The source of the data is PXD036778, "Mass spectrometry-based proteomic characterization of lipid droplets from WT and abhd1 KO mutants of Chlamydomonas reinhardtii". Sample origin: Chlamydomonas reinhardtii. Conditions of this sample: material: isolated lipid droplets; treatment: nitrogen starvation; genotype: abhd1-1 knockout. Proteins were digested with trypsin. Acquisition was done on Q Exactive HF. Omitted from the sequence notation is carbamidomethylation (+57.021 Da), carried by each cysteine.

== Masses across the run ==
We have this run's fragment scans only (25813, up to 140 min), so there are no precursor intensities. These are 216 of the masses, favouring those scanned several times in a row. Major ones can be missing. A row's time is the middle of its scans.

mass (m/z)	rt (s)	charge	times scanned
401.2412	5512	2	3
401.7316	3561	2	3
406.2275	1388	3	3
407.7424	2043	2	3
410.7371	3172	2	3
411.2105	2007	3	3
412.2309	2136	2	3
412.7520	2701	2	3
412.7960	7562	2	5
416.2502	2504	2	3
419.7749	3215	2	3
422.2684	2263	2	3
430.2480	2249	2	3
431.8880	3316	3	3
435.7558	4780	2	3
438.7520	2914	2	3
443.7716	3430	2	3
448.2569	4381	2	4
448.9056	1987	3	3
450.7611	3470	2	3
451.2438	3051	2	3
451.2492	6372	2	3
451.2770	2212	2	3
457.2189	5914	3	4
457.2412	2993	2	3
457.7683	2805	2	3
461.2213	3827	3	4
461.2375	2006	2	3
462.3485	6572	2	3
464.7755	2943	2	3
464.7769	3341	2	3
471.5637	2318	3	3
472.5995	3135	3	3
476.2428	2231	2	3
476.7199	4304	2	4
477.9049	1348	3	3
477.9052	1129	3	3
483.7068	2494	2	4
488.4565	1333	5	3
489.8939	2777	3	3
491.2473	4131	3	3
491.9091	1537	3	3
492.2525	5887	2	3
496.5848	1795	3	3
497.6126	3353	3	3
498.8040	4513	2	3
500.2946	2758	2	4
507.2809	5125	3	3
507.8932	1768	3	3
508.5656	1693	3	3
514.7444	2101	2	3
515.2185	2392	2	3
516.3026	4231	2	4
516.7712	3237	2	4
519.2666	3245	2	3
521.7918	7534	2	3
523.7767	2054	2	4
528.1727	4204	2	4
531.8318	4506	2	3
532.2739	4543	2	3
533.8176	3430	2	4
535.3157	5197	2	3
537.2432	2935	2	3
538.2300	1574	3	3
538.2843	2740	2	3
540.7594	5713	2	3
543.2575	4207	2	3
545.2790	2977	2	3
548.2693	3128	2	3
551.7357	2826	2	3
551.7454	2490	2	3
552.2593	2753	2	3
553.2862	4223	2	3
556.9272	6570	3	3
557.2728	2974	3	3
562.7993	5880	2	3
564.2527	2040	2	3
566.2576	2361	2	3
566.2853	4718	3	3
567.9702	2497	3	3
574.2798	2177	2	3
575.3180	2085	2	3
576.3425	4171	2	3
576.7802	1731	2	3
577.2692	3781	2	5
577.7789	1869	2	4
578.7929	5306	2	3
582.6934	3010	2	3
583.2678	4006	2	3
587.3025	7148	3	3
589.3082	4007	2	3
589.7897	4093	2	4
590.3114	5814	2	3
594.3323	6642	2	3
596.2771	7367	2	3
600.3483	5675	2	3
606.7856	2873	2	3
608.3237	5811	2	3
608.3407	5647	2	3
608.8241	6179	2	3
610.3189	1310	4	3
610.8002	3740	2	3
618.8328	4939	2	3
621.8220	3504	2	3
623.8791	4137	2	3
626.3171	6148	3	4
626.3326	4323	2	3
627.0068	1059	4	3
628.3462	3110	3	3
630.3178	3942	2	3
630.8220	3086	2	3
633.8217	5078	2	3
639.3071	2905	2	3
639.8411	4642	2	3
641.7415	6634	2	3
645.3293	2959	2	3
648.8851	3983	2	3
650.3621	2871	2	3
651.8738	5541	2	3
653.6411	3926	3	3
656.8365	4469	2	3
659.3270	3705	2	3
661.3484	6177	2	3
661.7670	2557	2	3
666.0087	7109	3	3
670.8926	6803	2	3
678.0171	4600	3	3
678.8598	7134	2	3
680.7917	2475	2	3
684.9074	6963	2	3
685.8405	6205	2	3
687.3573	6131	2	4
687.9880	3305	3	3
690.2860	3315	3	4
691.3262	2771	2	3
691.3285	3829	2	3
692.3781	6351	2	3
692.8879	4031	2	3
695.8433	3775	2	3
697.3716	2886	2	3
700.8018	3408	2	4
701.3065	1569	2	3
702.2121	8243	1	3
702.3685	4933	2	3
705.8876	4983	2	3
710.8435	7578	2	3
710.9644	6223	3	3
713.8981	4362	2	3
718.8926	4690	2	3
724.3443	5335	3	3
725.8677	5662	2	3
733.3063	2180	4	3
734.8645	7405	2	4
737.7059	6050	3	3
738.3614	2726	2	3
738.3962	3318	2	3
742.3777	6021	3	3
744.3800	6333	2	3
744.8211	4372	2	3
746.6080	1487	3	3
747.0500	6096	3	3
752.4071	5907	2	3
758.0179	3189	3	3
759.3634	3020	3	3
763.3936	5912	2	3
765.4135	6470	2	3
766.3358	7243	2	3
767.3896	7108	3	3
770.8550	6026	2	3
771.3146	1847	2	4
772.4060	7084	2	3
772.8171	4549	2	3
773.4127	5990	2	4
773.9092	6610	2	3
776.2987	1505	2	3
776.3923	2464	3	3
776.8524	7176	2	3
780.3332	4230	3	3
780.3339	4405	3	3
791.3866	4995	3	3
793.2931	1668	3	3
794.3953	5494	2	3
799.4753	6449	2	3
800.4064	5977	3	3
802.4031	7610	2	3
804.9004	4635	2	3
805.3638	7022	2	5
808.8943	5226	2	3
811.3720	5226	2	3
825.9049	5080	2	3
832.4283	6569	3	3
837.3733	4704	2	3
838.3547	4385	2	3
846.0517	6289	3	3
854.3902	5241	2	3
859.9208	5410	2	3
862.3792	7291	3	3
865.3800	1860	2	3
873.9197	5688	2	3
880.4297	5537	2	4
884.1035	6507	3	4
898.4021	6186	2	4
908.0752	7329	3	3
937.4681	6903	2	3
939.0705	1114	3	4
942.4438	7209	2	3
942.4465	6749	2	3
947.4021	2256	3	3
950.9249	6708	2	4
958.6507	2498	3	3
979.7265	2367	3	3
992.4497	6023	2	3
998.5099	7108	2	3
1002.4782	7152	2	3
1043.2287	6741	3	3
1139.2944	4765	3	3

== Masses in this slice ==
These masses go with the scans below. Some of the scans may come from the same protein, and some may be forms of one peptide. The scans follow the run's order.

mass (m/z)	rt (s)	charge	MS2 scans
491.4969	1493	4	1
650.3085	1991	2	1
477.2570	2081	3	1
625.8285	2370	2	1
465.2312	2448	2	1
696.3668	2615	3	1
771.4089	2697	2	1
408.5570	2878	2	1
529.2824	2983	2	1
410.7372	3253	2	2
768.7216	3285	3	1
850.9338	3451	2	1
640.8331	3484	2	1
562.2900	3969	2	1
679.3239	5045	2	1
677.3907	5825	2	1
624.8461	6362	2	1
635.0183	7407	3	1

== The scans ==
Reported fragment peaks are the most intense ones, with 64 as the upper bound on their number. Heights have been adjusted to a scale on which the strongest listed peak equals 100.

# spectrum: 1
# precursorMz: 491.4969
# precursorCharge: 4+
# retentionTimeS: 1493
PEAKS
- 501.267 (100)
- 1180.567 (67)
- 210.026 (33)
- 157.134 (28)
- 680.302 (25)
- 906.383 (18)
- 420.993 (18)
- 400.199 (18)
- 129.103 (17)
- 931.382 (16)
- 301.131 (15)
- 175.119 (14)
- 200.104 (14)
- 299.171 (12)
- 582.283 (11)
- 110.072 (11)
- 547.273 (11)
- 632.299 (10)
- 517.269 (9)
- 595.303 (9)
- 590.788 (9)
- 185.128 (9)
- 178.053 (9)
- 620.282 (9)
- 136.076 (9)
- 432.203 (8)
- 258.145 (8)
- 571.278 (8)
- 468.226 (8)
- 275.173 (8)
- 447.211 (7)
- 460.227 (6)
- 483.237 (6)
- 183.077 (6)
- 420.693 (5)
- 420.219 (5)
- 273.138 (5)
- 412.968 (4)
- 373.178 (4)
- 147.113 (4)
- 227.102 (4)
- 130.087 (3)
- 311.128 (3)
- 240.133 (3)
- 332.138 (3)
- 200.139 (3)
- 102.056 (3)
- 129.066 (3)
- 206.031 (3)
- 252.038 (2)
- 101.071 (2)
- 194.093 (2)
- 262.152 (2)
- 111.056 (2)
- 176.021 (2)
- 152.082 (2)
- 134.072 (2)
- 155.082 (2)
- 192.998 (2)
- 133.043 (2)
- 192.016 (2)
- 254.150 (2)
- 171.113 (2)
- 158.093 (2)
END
Shortlist:
1) ALAQVYHPDKHSDPEQK (fairly high)
Annotation: {"y1": 147.113, "y2": 275.173, "y4": 501.267, "y7(2+)": 420.693, "y10": 1180.567, "y10(2+)": 590.788, "b2": 185.128, "y1-18": 129.103, "y1-17": 130.087, "y2-17": 258.145, "a2": 157.134, "int(AQV)": 299.171, "int(VYH)": 400.199, "int(PDKHSD)": 680.302, "Imm-Q": 101.071, "Imm-E": 102.056, "Imm-H": 110.072, "Imm-Y": 136.076}

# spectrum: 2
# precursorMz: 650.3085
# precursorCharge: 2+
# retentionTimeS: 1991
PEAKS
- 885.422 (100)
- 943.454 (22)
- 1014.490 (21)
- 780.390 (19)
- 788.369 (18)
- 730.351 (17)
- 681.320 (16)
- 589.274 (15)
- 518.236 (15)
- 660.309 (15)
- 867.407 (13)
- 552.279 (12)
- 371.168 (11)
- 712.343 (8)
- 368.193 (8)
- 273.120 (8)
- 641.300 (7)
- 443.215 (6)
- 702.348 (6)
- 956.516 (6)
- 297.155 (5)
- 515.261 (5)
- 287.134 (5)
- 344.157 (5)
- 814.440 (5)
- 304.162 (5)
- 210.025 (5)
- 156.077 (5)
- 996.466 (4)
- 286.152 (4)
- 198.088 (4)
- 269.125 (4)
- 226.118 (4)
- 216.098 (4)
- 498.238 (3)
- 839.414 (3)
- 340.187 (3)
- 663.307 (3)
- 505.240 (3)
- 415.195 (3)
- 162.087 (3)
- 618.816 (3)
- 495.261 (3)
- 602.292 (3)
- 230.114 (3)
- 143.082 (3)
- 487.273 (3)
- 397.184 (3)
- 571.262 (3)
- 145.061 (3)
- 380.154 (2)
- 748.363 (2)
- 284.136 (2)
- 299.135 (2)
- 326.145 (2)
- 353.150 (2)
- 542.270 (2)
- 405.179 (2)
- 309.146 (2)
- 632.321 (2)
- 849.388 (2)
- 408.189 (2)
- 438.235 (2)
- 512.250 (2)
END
Shortlist:
1) AASGQPGAAAFSGAH (high)
Annotation: {"y1": 156.077, "y3": 284.136, "y4": 371.168, "y5": 518.236, "y6": 589.274, "y7": 660.309, "y9": 788.369, "y10": 885.422, "y10(2+)": 443.215, "b2": 143.082, "b3": 230.114, "b4": 287.134, "b5": 415.195, "b6": 512.250, "y6-18": 571.262, "y10-18": 867.407, "y11-18(2+)": 498.238, "b4-18": 269.125, "b5-18": 397.184, "p-18(2+)": 641.300, "int(SG)": 145.061, "int(ASG-18)": 198.088, "int(ASG)": 216.098, "int(QP)": 226.118, "int(SGQ)": 273.120, "int(PGAA)": 297.155, "int(ASGQ)": 344.157, "int(PGAAA)": 368.193, "int(PGAAAF)": 515.261}

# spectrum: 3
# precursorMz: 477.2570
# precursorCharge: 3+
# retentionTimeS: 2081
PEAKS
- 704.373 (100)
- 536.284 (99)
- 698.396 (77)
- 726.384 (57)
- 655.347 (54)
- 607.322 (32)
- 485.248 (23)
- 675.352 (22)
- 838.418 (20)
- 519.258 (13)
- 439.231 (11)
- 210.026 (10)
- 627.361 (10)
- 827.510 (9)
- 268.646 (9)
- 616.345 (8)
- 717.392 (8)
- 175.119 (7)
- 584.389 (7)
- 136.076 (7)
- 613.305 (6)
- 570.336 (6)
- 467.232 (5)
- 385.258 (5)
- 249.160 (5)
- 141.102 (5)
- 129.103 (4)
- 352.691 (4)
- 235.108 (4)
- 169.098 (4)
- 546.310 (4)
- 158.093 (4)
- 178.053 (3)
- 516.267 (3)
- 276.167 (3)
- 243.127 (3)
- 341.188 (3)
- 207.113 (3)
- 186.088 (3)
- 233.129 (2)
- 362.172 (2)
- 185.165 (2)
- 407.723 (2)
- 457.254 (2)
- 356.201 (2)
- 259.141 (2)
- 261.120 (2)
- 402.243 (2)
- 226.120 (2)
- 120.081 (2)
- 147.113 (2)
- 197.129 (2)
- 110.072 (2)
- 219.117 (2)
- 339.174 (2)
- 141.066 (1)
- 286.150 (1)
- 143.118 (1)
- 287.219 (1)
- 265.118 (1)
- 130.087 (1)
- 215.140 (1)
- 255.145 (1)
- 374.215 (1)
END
Shortlist:
1) ERAQLGAPAPYTR (high)
Annotation: {"y1": 175.119, "y2": 276.167, "y3": 439.231, "y4": 536.284, "y4(2+)": 268.646, "y5": 607.322, "y6": 704.373, "y6(2+)": 352.691, "b2": 286.150, "b4": 485.248, "b4(2+)": 243.127, "b6": 655.347, "b7": 726.384, "y1-17": 158.093, "y2-17": 259.141, "y4-17": 519.258, "b3-18": 339.174, "b4-18": 467.232, "a4": 457.254, "a6": 627.361, "a7": 698.396, "int(AP-28)": 141.102, "int(AP)": 169.098, "int(GAP)": 226.120, "int(YT)": 265.118, "int(PYT)": 362.172, "Imm-Y": 136.076}

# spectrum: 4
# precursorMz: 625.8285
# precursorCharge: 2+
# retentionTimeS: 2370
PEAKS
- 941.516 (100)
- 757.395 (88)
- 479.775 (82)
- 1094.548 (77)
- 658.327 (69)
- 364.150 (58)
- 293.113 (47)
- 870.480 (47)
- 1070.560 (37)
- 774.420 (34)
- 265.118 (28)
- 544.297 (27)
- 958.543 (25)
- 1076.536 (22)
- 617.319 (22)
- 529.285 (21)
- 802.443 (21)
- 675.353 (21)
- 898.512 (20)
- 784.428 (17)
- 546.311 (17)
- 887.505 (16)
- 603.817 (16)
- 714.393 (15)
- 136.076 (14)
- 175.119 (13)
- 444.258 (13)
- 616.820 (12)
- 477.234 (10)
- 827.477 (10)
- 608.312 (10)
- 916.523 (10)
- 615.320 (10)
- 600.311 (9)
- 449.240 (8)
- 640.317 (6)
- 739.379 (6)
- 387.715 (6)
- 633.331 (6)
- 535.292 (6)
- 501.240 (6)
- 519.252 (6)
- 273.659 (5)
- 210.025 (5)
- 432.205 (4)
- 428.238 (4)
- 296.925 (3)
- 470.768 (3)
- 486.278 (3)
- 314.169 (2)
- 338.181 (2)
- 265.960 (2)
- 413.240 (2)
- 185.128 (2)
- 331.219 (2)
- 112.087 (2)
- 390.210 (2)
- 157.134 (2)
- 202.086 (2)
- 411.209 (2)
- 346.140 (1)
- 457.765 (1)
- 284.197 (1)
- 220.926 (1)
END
Shortlist:
1) YEALVETNRR (high)
Annotation: {"y1": 175.119, "y2": 331.219, "y4": 546.311, "y5": 675.353, "y5(2+)": 338.181, "y6": 774.420, "y6(2+)": 387.715, "y7": 887.505, "y7(2+)": 444.258, "y8": 958.543, "y8(2+)": 479.775, "y9(2+)": 544.297, "b2": 293.113, "b3": 364.150, "b4": 477.234, "b9": 1076.536, "y3-17": 428.238, "y4-17": 529.285, "y5-17": 658.327, "y6-17": 757.395, "y7-17": 870.480, "y8-17": 941.516, "y8-18(2+)": 470.768, "y9-17": 1070.560, "y9-18(2+)": 535.292, "b3-18": 346.140, "a2": 265.118, "a4": 449.240, "p-18(2+)": 616.820, "p-17(2+)": 617.319, "int(AL-28)": 157.134, "int(AL)": 185.128, "int(ALV)": 284.197, "int(EAL)": 314.169, "int(EALV)": 413.240, "int(ETNR)": 501.240, "Imm-R-17": 112.087, "Imm-Y": 136.076}

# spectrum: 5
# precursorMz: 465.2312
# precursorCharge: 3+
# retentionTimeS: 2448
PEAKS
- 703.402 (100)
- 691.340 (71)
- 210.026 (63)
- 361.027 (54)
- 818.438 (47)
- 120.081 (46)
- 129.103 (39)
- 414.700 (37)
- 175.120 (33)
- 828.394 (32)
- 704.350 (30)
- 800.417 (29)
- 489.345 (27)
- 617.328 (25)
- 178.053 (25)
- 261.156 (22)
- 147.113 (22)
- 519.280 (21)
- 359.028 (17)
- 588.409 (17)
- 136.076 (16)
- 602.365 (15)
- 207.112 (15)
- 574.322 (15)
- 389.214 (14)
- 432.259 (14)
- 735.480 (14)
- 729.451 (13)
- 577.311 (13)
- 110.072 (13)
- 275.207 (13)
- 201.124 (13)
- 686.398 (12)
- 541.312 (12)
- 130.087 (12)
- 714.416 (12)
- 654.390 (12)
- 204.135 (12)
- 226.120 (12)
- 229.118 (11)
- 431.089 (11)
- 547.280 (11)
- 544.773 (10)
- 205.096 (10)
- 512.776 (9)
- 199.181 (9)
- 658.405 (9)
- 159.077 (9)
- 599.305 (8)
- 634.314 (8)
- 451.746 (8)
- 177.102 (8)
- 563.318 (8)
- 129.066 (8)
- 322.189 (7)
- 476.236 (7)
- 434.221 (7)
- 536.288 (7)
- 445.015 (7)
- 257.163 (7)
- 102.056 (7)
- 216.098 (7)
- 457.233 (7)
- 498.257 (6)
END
Shortlist:
1) ASFGETM[Oxidation]LHTVGK (fairly high)
Annotation: {"y1": 147.113, "y2": 204.135, "y5": 541.312, "y6": 654.390, "y8(2+)": 451.746, "y10(2+)": 544.773, "b2": 159.077, "y1-18": 129.103, "y1-17": 130.087, "y10-64(2+)": 512.776, "Imm-E": 102.056, "Imm-H": 110.072, "Imm-F": 120.081}

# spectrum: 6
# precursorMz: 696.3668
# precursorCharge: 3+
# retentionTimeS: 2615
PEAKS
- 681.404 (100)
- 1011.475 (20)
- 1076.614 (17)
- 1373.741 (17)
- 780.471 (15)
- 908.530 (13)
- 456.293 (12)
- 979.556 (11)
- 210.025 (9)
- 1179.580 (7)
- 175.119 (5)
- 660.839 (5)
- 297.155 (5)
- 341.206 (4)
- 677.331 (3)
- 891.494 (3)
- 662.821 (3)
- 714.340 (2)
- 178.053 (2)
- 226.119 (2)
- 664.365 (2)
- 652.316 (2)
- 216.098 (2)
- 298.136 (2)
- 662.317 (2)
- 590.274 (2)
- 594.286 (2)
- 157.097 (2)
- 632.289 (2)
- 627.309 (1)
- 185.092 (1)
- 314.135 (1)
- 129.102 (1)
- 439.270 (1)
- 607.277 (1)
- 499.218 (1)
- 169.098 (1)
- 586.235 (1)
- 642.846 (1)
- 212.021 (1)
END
Shortlist:
1) SPEGSQKPAEPAQVPQPIAR (high)
Annotation: {"y1": 175.119, "y4": 456.293, "y6": 681.404, "y6(2+)": 341.206, "y7": 780.471, "y8": 908.530, "y10": 1076.614, "y13": 1373.741, "b2": 185.092, "b3": 314.135, "b7": 714.340, "b10": 1011.475, "y4-17": 439.270, "y8-17": 891.494, "a2": 157.097, "int(PA)": 169.098, "int(SQ)": 216.098, "int(PQ)": 226.119, "int(PAQ)": 297.155, "int(PEGSQ)": 499.218, "int(PAEPAQ)": 594.286, "int(PEGSQK)": 627.309}

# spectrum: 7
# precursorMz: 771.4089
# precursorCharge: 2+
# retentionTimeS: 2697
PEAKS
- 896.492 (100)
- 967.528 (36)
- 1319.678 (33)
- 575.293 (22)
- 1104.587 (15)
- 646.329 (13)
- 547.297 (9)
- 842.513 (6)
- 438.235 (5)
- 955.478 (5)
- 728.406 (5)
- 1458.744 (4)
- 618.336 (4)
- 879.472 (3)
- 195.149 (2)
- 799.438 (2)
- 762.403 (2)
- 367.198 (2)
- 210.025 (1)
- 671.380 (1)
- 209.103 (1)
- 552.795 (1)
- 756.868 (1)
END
Shortlist:
1) RSVEAKQPQSQQR (low)
2) PSAVFGSPAPTGAGGIR (very low)
The evidence is split between these peptides.
Annotation for the leading candidate: {"y5": 646.329, "b6": 671.380, "b7": 799.438, "b8": 896.492, "b8-17": 879.472, "b10-18(2+)": 547.297, "p-18(2+)": 762.403}

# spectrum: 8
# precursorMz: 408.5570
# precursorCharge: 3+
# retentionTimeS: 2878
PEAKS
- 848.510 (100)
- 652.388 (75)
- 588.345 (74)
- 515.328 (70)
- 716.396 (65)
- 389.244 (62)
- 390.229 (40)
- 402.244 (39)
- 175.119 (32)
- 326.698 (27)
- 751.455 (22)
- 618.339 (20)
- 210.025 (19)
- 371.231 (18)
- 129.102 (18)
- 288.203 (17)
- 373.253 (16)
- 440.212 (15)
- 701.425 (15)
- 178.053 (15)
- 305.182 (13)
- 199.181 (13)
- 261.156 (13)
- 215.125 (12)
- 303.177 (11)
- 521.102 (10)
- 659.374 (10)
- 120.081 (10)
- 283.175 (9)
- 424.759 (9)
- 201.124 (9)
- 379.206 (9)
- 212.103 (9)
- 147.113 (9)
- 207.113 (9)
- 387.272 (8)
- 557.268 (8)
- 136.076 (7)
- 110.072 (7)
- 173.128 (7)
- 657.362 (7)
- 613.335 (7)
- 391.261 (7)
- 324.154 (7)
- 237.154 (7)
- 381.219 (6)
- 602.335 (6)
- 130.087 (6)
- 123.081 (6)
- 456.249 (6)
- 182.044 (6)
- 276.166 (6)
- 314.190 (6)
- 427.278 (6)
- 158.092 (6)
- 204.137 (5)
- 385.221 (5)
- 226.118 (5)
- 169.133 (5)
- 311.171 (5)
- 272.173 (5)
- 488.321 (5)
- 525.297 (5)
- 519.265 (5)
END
Shortlist:
1) LDM[Oxidation]PVHLVAGR (high)
Annotation: {"y1": 175.119, "y3": 303.177, "y4": 402.244, "y5": 515.328, "y6": 652.388, "y6(2+)": 326.698, "y7": 751.455, "y8": 848.510, "y8(2+)": 424.759, "y1-17": 158.092, "y4-17": 385.221, "a2": 201.124, "Imm-H": 110.072}

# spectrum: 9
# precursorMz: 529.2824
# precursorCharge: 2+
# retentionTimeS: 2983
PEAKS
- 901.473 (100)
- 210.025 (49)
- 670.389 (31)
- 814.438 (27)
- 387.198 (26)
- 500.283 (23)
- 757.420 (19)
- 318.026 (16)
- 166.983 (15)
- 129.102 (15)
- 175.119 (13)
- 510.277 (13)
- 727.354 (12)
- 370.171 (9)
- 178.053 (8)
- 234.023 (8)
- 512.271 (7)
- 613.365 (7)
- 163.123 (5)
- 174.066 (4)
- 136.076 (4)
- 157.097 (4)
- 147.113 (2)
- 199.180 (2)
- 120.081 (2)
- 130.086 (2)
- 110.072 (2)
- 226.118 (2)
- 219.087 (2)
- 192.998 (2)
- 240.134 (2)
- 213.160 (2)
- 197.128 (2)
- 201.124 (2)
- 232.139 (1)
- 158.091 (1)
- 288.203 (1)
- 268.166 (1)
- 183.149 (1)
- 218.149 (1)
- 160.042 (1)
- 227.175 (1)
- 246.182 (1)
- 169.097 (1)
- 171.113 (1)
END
Shortlist:
1) GVSGSGLLPDR (fairly high)
Annotation: {"y1": 175.119, "y3": 387.198, "y4": 500.283, "y5": 613.365, "y6": 670.389, "y7": 757.420, "y8": 814.438, "y9": 901.473, "b2": 157.097, "y1-17": 158.091, "b3-18": 226.118, "b5-18": 370.171, "a2": 129.102, "int(GL)": 171.113, "int(LL-28)": 199.180, "int(LL)": 227.175}

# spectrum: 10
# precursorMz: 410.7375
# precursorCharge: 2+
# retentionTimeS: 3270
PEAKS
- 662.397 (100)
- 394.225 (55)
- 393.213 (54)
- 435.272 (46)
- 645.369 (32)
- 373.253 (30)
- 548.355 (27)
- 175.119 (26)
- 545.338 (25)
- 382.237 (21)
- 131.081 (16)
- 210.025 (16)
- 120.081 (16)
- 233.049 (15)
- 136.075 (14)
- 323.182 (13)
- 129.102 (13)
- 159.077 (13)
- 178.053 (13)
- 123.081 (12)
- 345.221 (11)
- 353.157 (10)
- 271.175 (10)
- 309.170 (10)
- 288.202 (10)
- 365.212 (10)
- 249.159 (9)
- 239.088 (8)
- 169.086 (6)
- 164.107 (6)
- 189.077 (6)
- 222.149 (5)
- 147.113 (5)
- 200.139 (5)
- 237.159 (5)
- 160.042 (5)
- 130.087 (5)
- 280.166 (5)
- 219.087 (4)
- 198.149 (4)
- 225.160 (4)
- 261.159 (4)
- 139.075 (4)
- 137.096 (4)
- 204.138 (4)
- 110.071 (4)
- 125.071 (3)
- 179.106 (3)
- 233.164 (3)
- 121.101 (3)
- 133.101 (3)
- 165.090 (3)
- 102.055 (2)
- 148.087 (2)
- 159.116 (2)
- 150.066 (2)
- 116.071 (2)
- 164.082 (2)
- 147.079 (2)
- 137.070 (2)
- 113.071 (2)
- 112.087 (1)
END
Shortlist:
1) SANIFIR (fairly high)
Annotation: {"y1": 175.119, "y2": 288.202, "y3": 435.272, "y4": 548.355, "y5": 662.397, "b2": 159.077, "y2-17": 271.175, "y5-17": 645.369, "a2": 131.081, "Imm-R-17": 112.087, "Imm-F": 120.081}

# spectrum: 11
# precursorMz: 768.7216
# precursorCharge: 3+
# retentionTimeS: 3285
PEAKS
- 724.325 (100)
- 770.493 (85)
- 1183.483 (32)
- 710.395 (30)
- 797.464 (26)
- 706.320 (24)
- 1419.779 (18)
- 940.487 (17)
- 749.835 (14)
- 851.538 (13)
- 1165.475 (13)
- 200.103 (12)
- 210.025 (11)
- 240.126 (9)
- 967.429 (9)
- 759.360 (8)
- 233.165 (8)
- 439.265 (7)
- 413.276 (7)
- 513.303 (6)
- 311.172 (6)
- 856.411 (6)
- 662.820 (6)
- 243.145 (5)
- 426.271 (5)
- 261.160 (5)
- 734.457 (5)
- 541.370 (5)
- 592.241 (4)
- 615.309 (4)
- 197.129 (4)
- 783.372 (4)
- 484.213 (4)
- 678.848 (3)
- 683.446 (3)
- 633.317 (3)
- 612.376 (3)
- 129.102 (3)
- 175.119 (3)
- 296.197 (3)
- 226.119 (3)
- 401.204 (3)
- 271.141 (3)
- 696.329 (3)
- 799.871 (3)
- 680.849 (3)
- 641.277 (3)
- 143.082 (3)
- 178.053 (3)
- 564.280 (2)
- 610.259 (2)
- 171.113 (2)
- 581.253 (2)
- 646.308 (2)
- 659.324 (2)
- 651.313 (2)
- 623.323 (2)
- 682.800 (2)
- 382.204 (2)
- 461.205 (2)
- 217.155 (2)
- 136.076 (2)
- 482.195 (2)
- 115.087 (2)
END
Shortlist:
1) AAGAPLESHSNSDSEPAAAKPVVV (fairly high)
Annotation: {"y2": 217.155, "y4": 413.276, "y5": 541.370, "y7": 683.446, "y9": 851.538, "y9(2+)": 426.271, "b2": 143.082, "b3": 200.103, "b4": 271.141, "a2": 115.087, "a4": 243.145}

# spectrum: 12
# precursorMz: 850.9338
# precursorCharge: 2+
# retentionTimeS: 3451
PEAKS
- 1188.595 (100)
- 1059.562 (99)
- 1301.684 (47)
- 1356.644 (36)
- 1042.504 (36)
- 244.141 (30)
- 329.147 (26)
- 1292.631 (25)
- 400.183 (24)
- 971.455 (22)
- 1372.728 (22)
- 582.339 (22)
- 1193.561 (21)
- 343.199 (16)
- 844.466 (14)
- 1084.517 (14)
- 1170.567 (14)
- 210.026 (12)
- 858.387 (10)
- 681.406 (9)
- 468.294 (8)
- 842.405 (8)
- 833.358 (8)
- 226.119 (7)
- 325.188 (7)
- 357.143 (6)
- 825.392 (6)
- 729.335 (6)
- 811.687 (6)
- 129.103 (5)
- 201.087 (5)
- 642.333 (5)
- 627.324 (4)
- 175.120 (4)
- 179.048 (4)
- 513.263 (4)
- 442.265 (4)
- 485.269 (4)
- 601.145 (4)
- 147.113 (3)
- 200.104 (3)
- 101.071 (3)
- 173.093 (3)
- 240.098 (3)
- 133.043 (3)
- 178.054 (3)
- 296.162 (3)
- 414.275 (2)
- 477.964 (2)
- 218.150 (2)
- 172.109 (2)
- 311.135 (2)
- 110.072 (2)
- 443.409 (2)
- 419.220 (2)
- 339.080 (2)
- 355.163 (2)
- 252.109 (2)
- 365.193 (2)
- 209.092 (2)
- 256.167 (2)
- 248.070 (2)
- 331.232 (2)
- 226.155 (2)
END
Shortlist:
1) AEQALESQYVNHLAK (high)
Annotation: {"y1": 147.113, "y2": 218.150, "y3": 331.232, "y4": 468.294, "y5": 582.339, "y6": 681.406, "y7": 844.466, "y9": 1059.562, "y10": 1188.595, "y11": 1301.684, "y12": 1372.728, "b2": 201.087, "b3": 329.147, "b4": 400.183, "b5": 513.263, "b7": 729.335, "y1-18": 129.103, "y11-18(2+)": 642.333, "b3-18": 311.135, "a2": 173.093, "int(QA-28)": 172.109, "int(QA)": 200.104, "int(NH)": 252.109, "int(NHL)": 365.193, "Imm-Q": 101.071, "Imm-H": 110.072}

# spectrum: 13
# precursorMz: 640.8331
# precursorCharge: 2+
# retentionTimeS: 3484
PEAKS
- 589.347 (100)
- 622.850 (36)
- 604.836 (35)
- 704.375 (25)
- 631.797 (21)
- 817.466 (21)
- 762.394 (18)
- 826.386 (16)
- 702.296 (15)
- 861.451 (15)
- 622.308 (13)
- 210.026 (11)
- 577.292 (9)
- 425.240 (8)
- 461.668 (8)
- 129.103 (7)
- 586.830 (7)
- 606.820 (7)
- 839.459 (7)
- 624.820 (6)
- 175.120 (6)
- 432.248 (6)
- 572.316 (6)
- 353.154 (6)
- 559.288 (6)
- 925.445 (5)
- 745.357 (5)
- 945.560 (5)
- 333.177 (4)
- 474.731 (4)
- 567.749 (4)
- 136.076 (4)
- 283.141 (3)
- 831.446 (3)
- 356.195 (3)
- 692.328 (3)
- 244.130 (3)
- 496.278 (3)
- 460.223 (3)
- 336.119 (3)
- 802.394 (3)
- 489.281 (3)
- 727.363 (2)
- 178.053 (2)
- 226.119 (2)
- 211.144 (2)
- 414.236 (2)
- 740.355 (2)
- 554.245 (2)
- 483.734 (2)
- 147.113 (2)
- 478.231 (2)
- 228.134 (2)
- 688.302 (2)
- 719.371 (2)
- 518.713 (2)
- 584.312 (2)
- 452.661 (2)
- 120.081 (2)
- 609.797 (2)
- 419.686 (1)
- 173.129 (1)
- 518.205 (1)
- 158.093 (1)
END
Shortlist:
1) YGDKIDPVFAR (high)
Annotation: {"y1": 175.120, "y5": 589.347, "y6": 704.375, "y7": 817.466, "y8": 945.560, "b3": 336.119, "b5": 577.292, "b6": 692.328, "y1-17": 158.093, "y5-17": 572.316, "b5-18": 559.288, "int(GDKI)": 414.236, "int(IDPV)": 425.240, "Imm-F": 120.081, "Imm-Y": 136.076}

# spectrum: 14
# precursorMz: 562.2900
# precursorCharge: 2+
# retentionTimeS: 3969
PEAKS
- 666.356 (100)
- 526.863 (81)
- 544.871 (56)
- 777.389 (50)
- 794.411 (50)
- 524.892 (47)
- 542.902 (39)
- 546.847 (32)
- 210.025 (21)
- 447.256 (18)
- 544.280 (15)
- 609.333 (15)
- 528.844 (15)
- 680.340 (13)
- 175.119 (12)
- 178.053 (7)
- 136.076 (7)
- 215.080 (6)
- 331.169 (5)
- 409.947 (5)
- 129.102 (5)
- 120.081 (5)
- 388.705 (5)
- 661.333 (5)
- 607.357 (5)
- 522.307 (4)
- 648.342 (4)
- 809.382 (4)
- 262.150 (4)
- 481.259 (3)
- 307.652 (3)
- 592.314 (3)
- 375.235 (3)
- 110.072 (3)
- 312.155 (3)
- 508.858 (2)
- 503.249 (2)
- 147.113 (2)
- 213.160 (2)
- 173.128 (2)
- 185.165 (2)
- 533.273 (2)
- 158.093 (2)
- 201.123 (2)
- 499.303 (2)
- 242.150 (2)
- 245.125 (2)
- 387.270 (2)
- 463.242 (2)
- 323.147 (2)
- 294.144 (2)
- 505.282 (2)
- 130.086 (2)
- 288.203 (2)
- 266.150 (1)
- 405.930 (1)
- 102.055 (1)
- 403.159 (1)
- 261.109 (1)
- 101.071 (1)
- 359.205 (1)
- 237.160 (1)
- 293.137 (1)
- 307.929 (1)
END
Shortlist:
1) ESLQGSFLSR (high)
Annotation: {"y1": 175.119, "y2": 262.150, "y3": 375.235, "y4": 522.307, "y5": 609.333, "y6": 666.356, "y7": 794.411, "y1-17": 158.093, "y2-17": 245.125, "y4-17": 505.282, "y5-17": 592.314, "y6-18": 648.342, "y7-17": 777.389, "y7-18(2+)": 388.705, "b3-18": 312.155, "a1": 102.055, "Imm-Q": 101.071, "Imm-F": 120.081}

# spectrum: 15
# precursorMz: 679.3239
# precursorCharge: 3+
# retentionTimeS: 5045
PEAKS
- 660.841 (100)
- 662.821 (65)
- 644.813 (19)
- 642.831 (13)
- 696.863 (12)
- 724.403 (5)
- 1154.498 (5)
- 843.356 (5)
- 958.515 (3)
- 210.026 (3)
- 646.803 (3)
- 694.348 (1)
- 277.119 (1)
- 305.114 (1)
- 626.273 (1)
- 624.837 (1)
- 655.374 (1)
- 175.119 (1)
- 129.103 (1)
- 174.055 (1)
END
Shortlist:
1) LHYGVSQPPDVSAEYW[Dioxidation]R (very low)
Annotation: {"y1": 175.119, "y6": 843.356, "y9": 1154.498, "y10(2+)": 626.273}

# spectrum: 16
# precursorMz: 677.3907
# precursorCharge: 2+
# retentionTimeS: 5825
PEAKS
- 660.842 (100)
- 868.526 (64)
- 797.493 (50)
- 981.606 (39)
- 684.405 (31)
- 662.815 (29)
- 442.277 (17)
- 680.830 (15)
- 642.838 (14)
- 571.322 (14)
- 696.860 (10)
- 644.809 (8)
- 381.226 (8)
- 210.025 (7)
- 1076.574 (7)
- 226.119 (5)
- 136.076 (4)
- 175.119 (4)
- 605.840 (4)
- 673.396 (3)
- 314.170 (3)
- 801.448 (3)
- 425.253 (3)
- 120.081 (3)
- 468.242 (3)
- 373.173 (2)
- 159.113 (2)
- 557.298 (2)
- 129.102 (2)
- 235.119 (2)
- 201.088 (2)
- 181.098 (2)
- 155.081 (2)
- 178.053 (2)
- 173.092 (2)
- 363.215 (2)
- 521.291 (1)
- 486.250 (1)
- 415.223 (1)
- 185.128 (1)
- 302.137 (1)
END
Shortlist:
1) ATAELALIEPVAR (high)
Annotation: {"y1": 175.119, "y4": 442.277, "y5": 571.322, "y6": 684.405, "y7": 797.493, "y8": 868.526, "y9": 981.606, "b2": 173.092, "b4": 373.173, "b6": 557.298, "y4-17": 425.253, "b2-18": 155.081, "b3-18": 226.119, "b5-18": 468.242, "int(LA)": 185.128, "int(AE)": 201.088, "int(TAE)": 302.137, "int(AEL)": 314.170, "int(TAEL)": 415.223}

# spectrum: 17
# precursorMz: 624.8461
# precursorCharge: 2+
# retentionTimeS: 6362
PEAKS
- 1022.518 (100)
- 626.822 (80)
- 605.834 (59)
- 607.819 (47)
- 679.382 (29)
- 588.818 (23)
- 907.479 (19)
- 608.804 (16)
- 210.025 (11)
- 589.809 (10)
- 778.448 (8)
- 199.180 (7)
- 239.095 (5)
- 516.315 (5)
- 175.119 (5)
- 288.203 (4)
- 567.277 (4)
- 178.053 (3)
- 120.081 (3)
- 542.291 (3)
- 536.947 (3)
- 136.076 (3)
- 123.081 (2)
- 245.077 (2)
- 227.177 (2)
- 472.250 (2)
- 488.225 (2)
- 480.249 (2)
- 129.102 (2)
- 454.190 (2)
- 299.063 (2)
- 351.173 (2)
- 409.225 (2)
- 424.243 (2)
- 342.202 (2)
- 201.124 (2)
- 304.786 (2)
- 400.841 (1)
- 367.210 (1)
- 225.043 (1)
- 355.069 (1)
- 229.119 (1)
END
Shortlist:
1) LLDEVYVELR (high)
Annotation: {"y1": 175.119, "y2": 288.203, "y4": 516.315, "y5": 679.382, "y6": 778.448, "y7": 907.479, "y8": 1022.518, "b2": 227.177, "b3": 342.202, "a2": 199.180, "Imm-Y": 136.076}

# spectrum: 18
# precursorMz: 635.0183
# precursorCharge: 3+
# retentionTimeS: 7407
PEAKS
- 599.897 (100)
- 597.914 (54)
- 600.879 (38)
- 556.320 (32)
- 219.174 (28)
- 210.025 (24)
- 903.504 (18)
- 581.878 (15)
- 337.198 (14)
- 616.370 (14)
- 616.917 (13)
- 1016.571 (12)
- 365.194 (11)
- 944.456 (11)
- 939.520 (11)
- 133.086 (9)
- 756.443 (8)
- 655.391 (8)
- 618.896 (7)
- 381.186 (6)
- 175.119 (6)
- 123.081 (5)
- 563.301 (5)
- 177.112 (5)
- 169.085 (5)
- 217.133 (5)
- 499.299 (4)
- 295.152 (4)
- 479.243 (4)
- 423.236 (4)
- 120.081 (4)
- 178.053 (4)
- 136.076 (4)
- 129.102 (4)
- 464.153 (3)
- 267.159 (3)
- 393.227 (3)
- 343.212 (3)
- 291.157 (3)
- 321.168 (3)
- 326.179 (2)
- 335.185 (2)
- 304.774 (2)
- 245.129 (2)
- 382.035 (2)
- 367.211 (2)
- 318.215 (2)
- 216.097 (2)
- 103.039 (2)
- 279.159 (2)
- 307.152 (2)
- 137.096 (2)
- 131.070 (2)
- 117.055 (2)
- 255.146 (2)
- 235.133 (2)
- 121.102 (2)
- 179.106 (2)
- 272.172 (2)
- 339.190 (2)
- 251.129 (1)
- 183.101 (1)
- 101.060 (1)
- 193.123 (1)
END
Shortlist:
1) TNPFLADKLFTVGGVAPR (high)
Annotation: {"y1": 175.119, "y2": 272.172, "y3": 343.212, "y5": 499.299, "y6": 556.320, "y7": 655.391, "y8": 756.443, "y9": 903.504, "b2": 216.097, "y2-17": 255.146, "y3-17": 326.179, "Imm-F": 120.081}

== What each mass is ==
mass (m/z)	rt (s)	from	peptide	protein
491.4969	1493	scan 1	ALAQVYHPDKHSDPEQK	J domain-containing protein (A0A2K3DRH3)
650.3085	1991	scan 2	AASGQPGAAAFSGAH	HVA22-like protein (A8IDS5)
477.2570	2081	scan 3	ERAQLGAPAPYTR	Cytochrome b-c1 complex subunit 7 (A8HX89)
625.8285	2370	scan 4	YEALVETNRR	-
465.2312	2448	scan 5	ASFGETM[Oxidation]LHTVGK	J domain-containing protein (A0A2K3DMQ4)
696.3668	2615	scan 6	SPEGSQKPAEPAQVPQPIAR	Protein kinase domain-containing protein (A0A2K3E3D1)
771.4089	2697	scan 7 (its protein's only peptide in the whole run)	RSVEAKQPQSQQR (only a guess)	Protein kinase domain-containing protein (A0A2K3DF38), if the peptide is right (rests on one peptide)
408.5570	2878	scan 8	LDM[Oxidation]PVHLVAGR	Partial AB-hydrolase lipase domain-containing protein (A0A2K3D712)
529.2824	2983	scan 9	GVSGSGLLPDR	Partial AB-hydrolase lipase domain-containing protein (A0A2K3D712)
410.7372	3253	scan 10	SANIFIR	Protein kinase domain-containing protein (A0A2K3E3D1)
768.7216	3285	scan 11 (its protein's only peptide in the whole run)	AAGAPLESHSNSDSEPAAAKPVVV	Nitrate/nitrite transporter (A0A2K3DFM1) (rests on one peptide)
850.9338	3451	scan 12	AEQALESQYVNHLAK	HVA22-like protein (A8IDS5)
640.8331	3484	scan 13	YGDKIDPVFAR	HVA22-like protein (A8IDS5)
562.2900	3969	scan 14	ESLQGSFLSR	Protein kinase domain-containing protein (A0A2K3DA80)
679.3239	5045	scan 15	LHYGVSQPPDVSAEYW[Dioxidation]R (only a guess)	Partial AB-hydrolase lipase domain-containing protein (A0A2K3D712), if the peptide is right
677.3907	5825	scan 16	ATAELALIEPVAR	J domain-containing protein (A0A2K3DRH3)
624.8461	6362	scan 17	LLDEVYVELR	Uncharacterized protein (A8IE74)
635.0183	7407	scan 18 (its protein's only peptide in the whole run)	TNPFLADKLFTVGGVAPR	C2 domain-containing protein (A0A2K3D5L8) (rests on one peptide)

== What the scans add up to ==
- Scans 1 and 16: 2 peptides of J domain-containing protein (CHLRE_06g308150v5, A0A2K3DRH3). These scans cover residues 36-52 and 438-450 of its 705 residues.
- Scans 2, 12 and 13: 3 peptides of HVA22-like protein (CHLRE_03g177500v5, A8IDS5). These scans cover residues 100-125 and 164-178 of its 178 residues.
- Scans 6 and 10: 2 peptides of Protein kinase domain-containing protein (CHLRE_02g117050v5, A0A2K3E3D1). These scans cover residues 14-33 and 573-579 of its 1539 residues.
- Scans 8 and 9: 2 peptides of Partial AB-hydrolase lipase domain-containing protein (CHLRE_12g541352v5, A0A2K3D712). These scans cover residues 528-538 and 1283-1293 of its 1347 residues. Scan 15 may belong here too.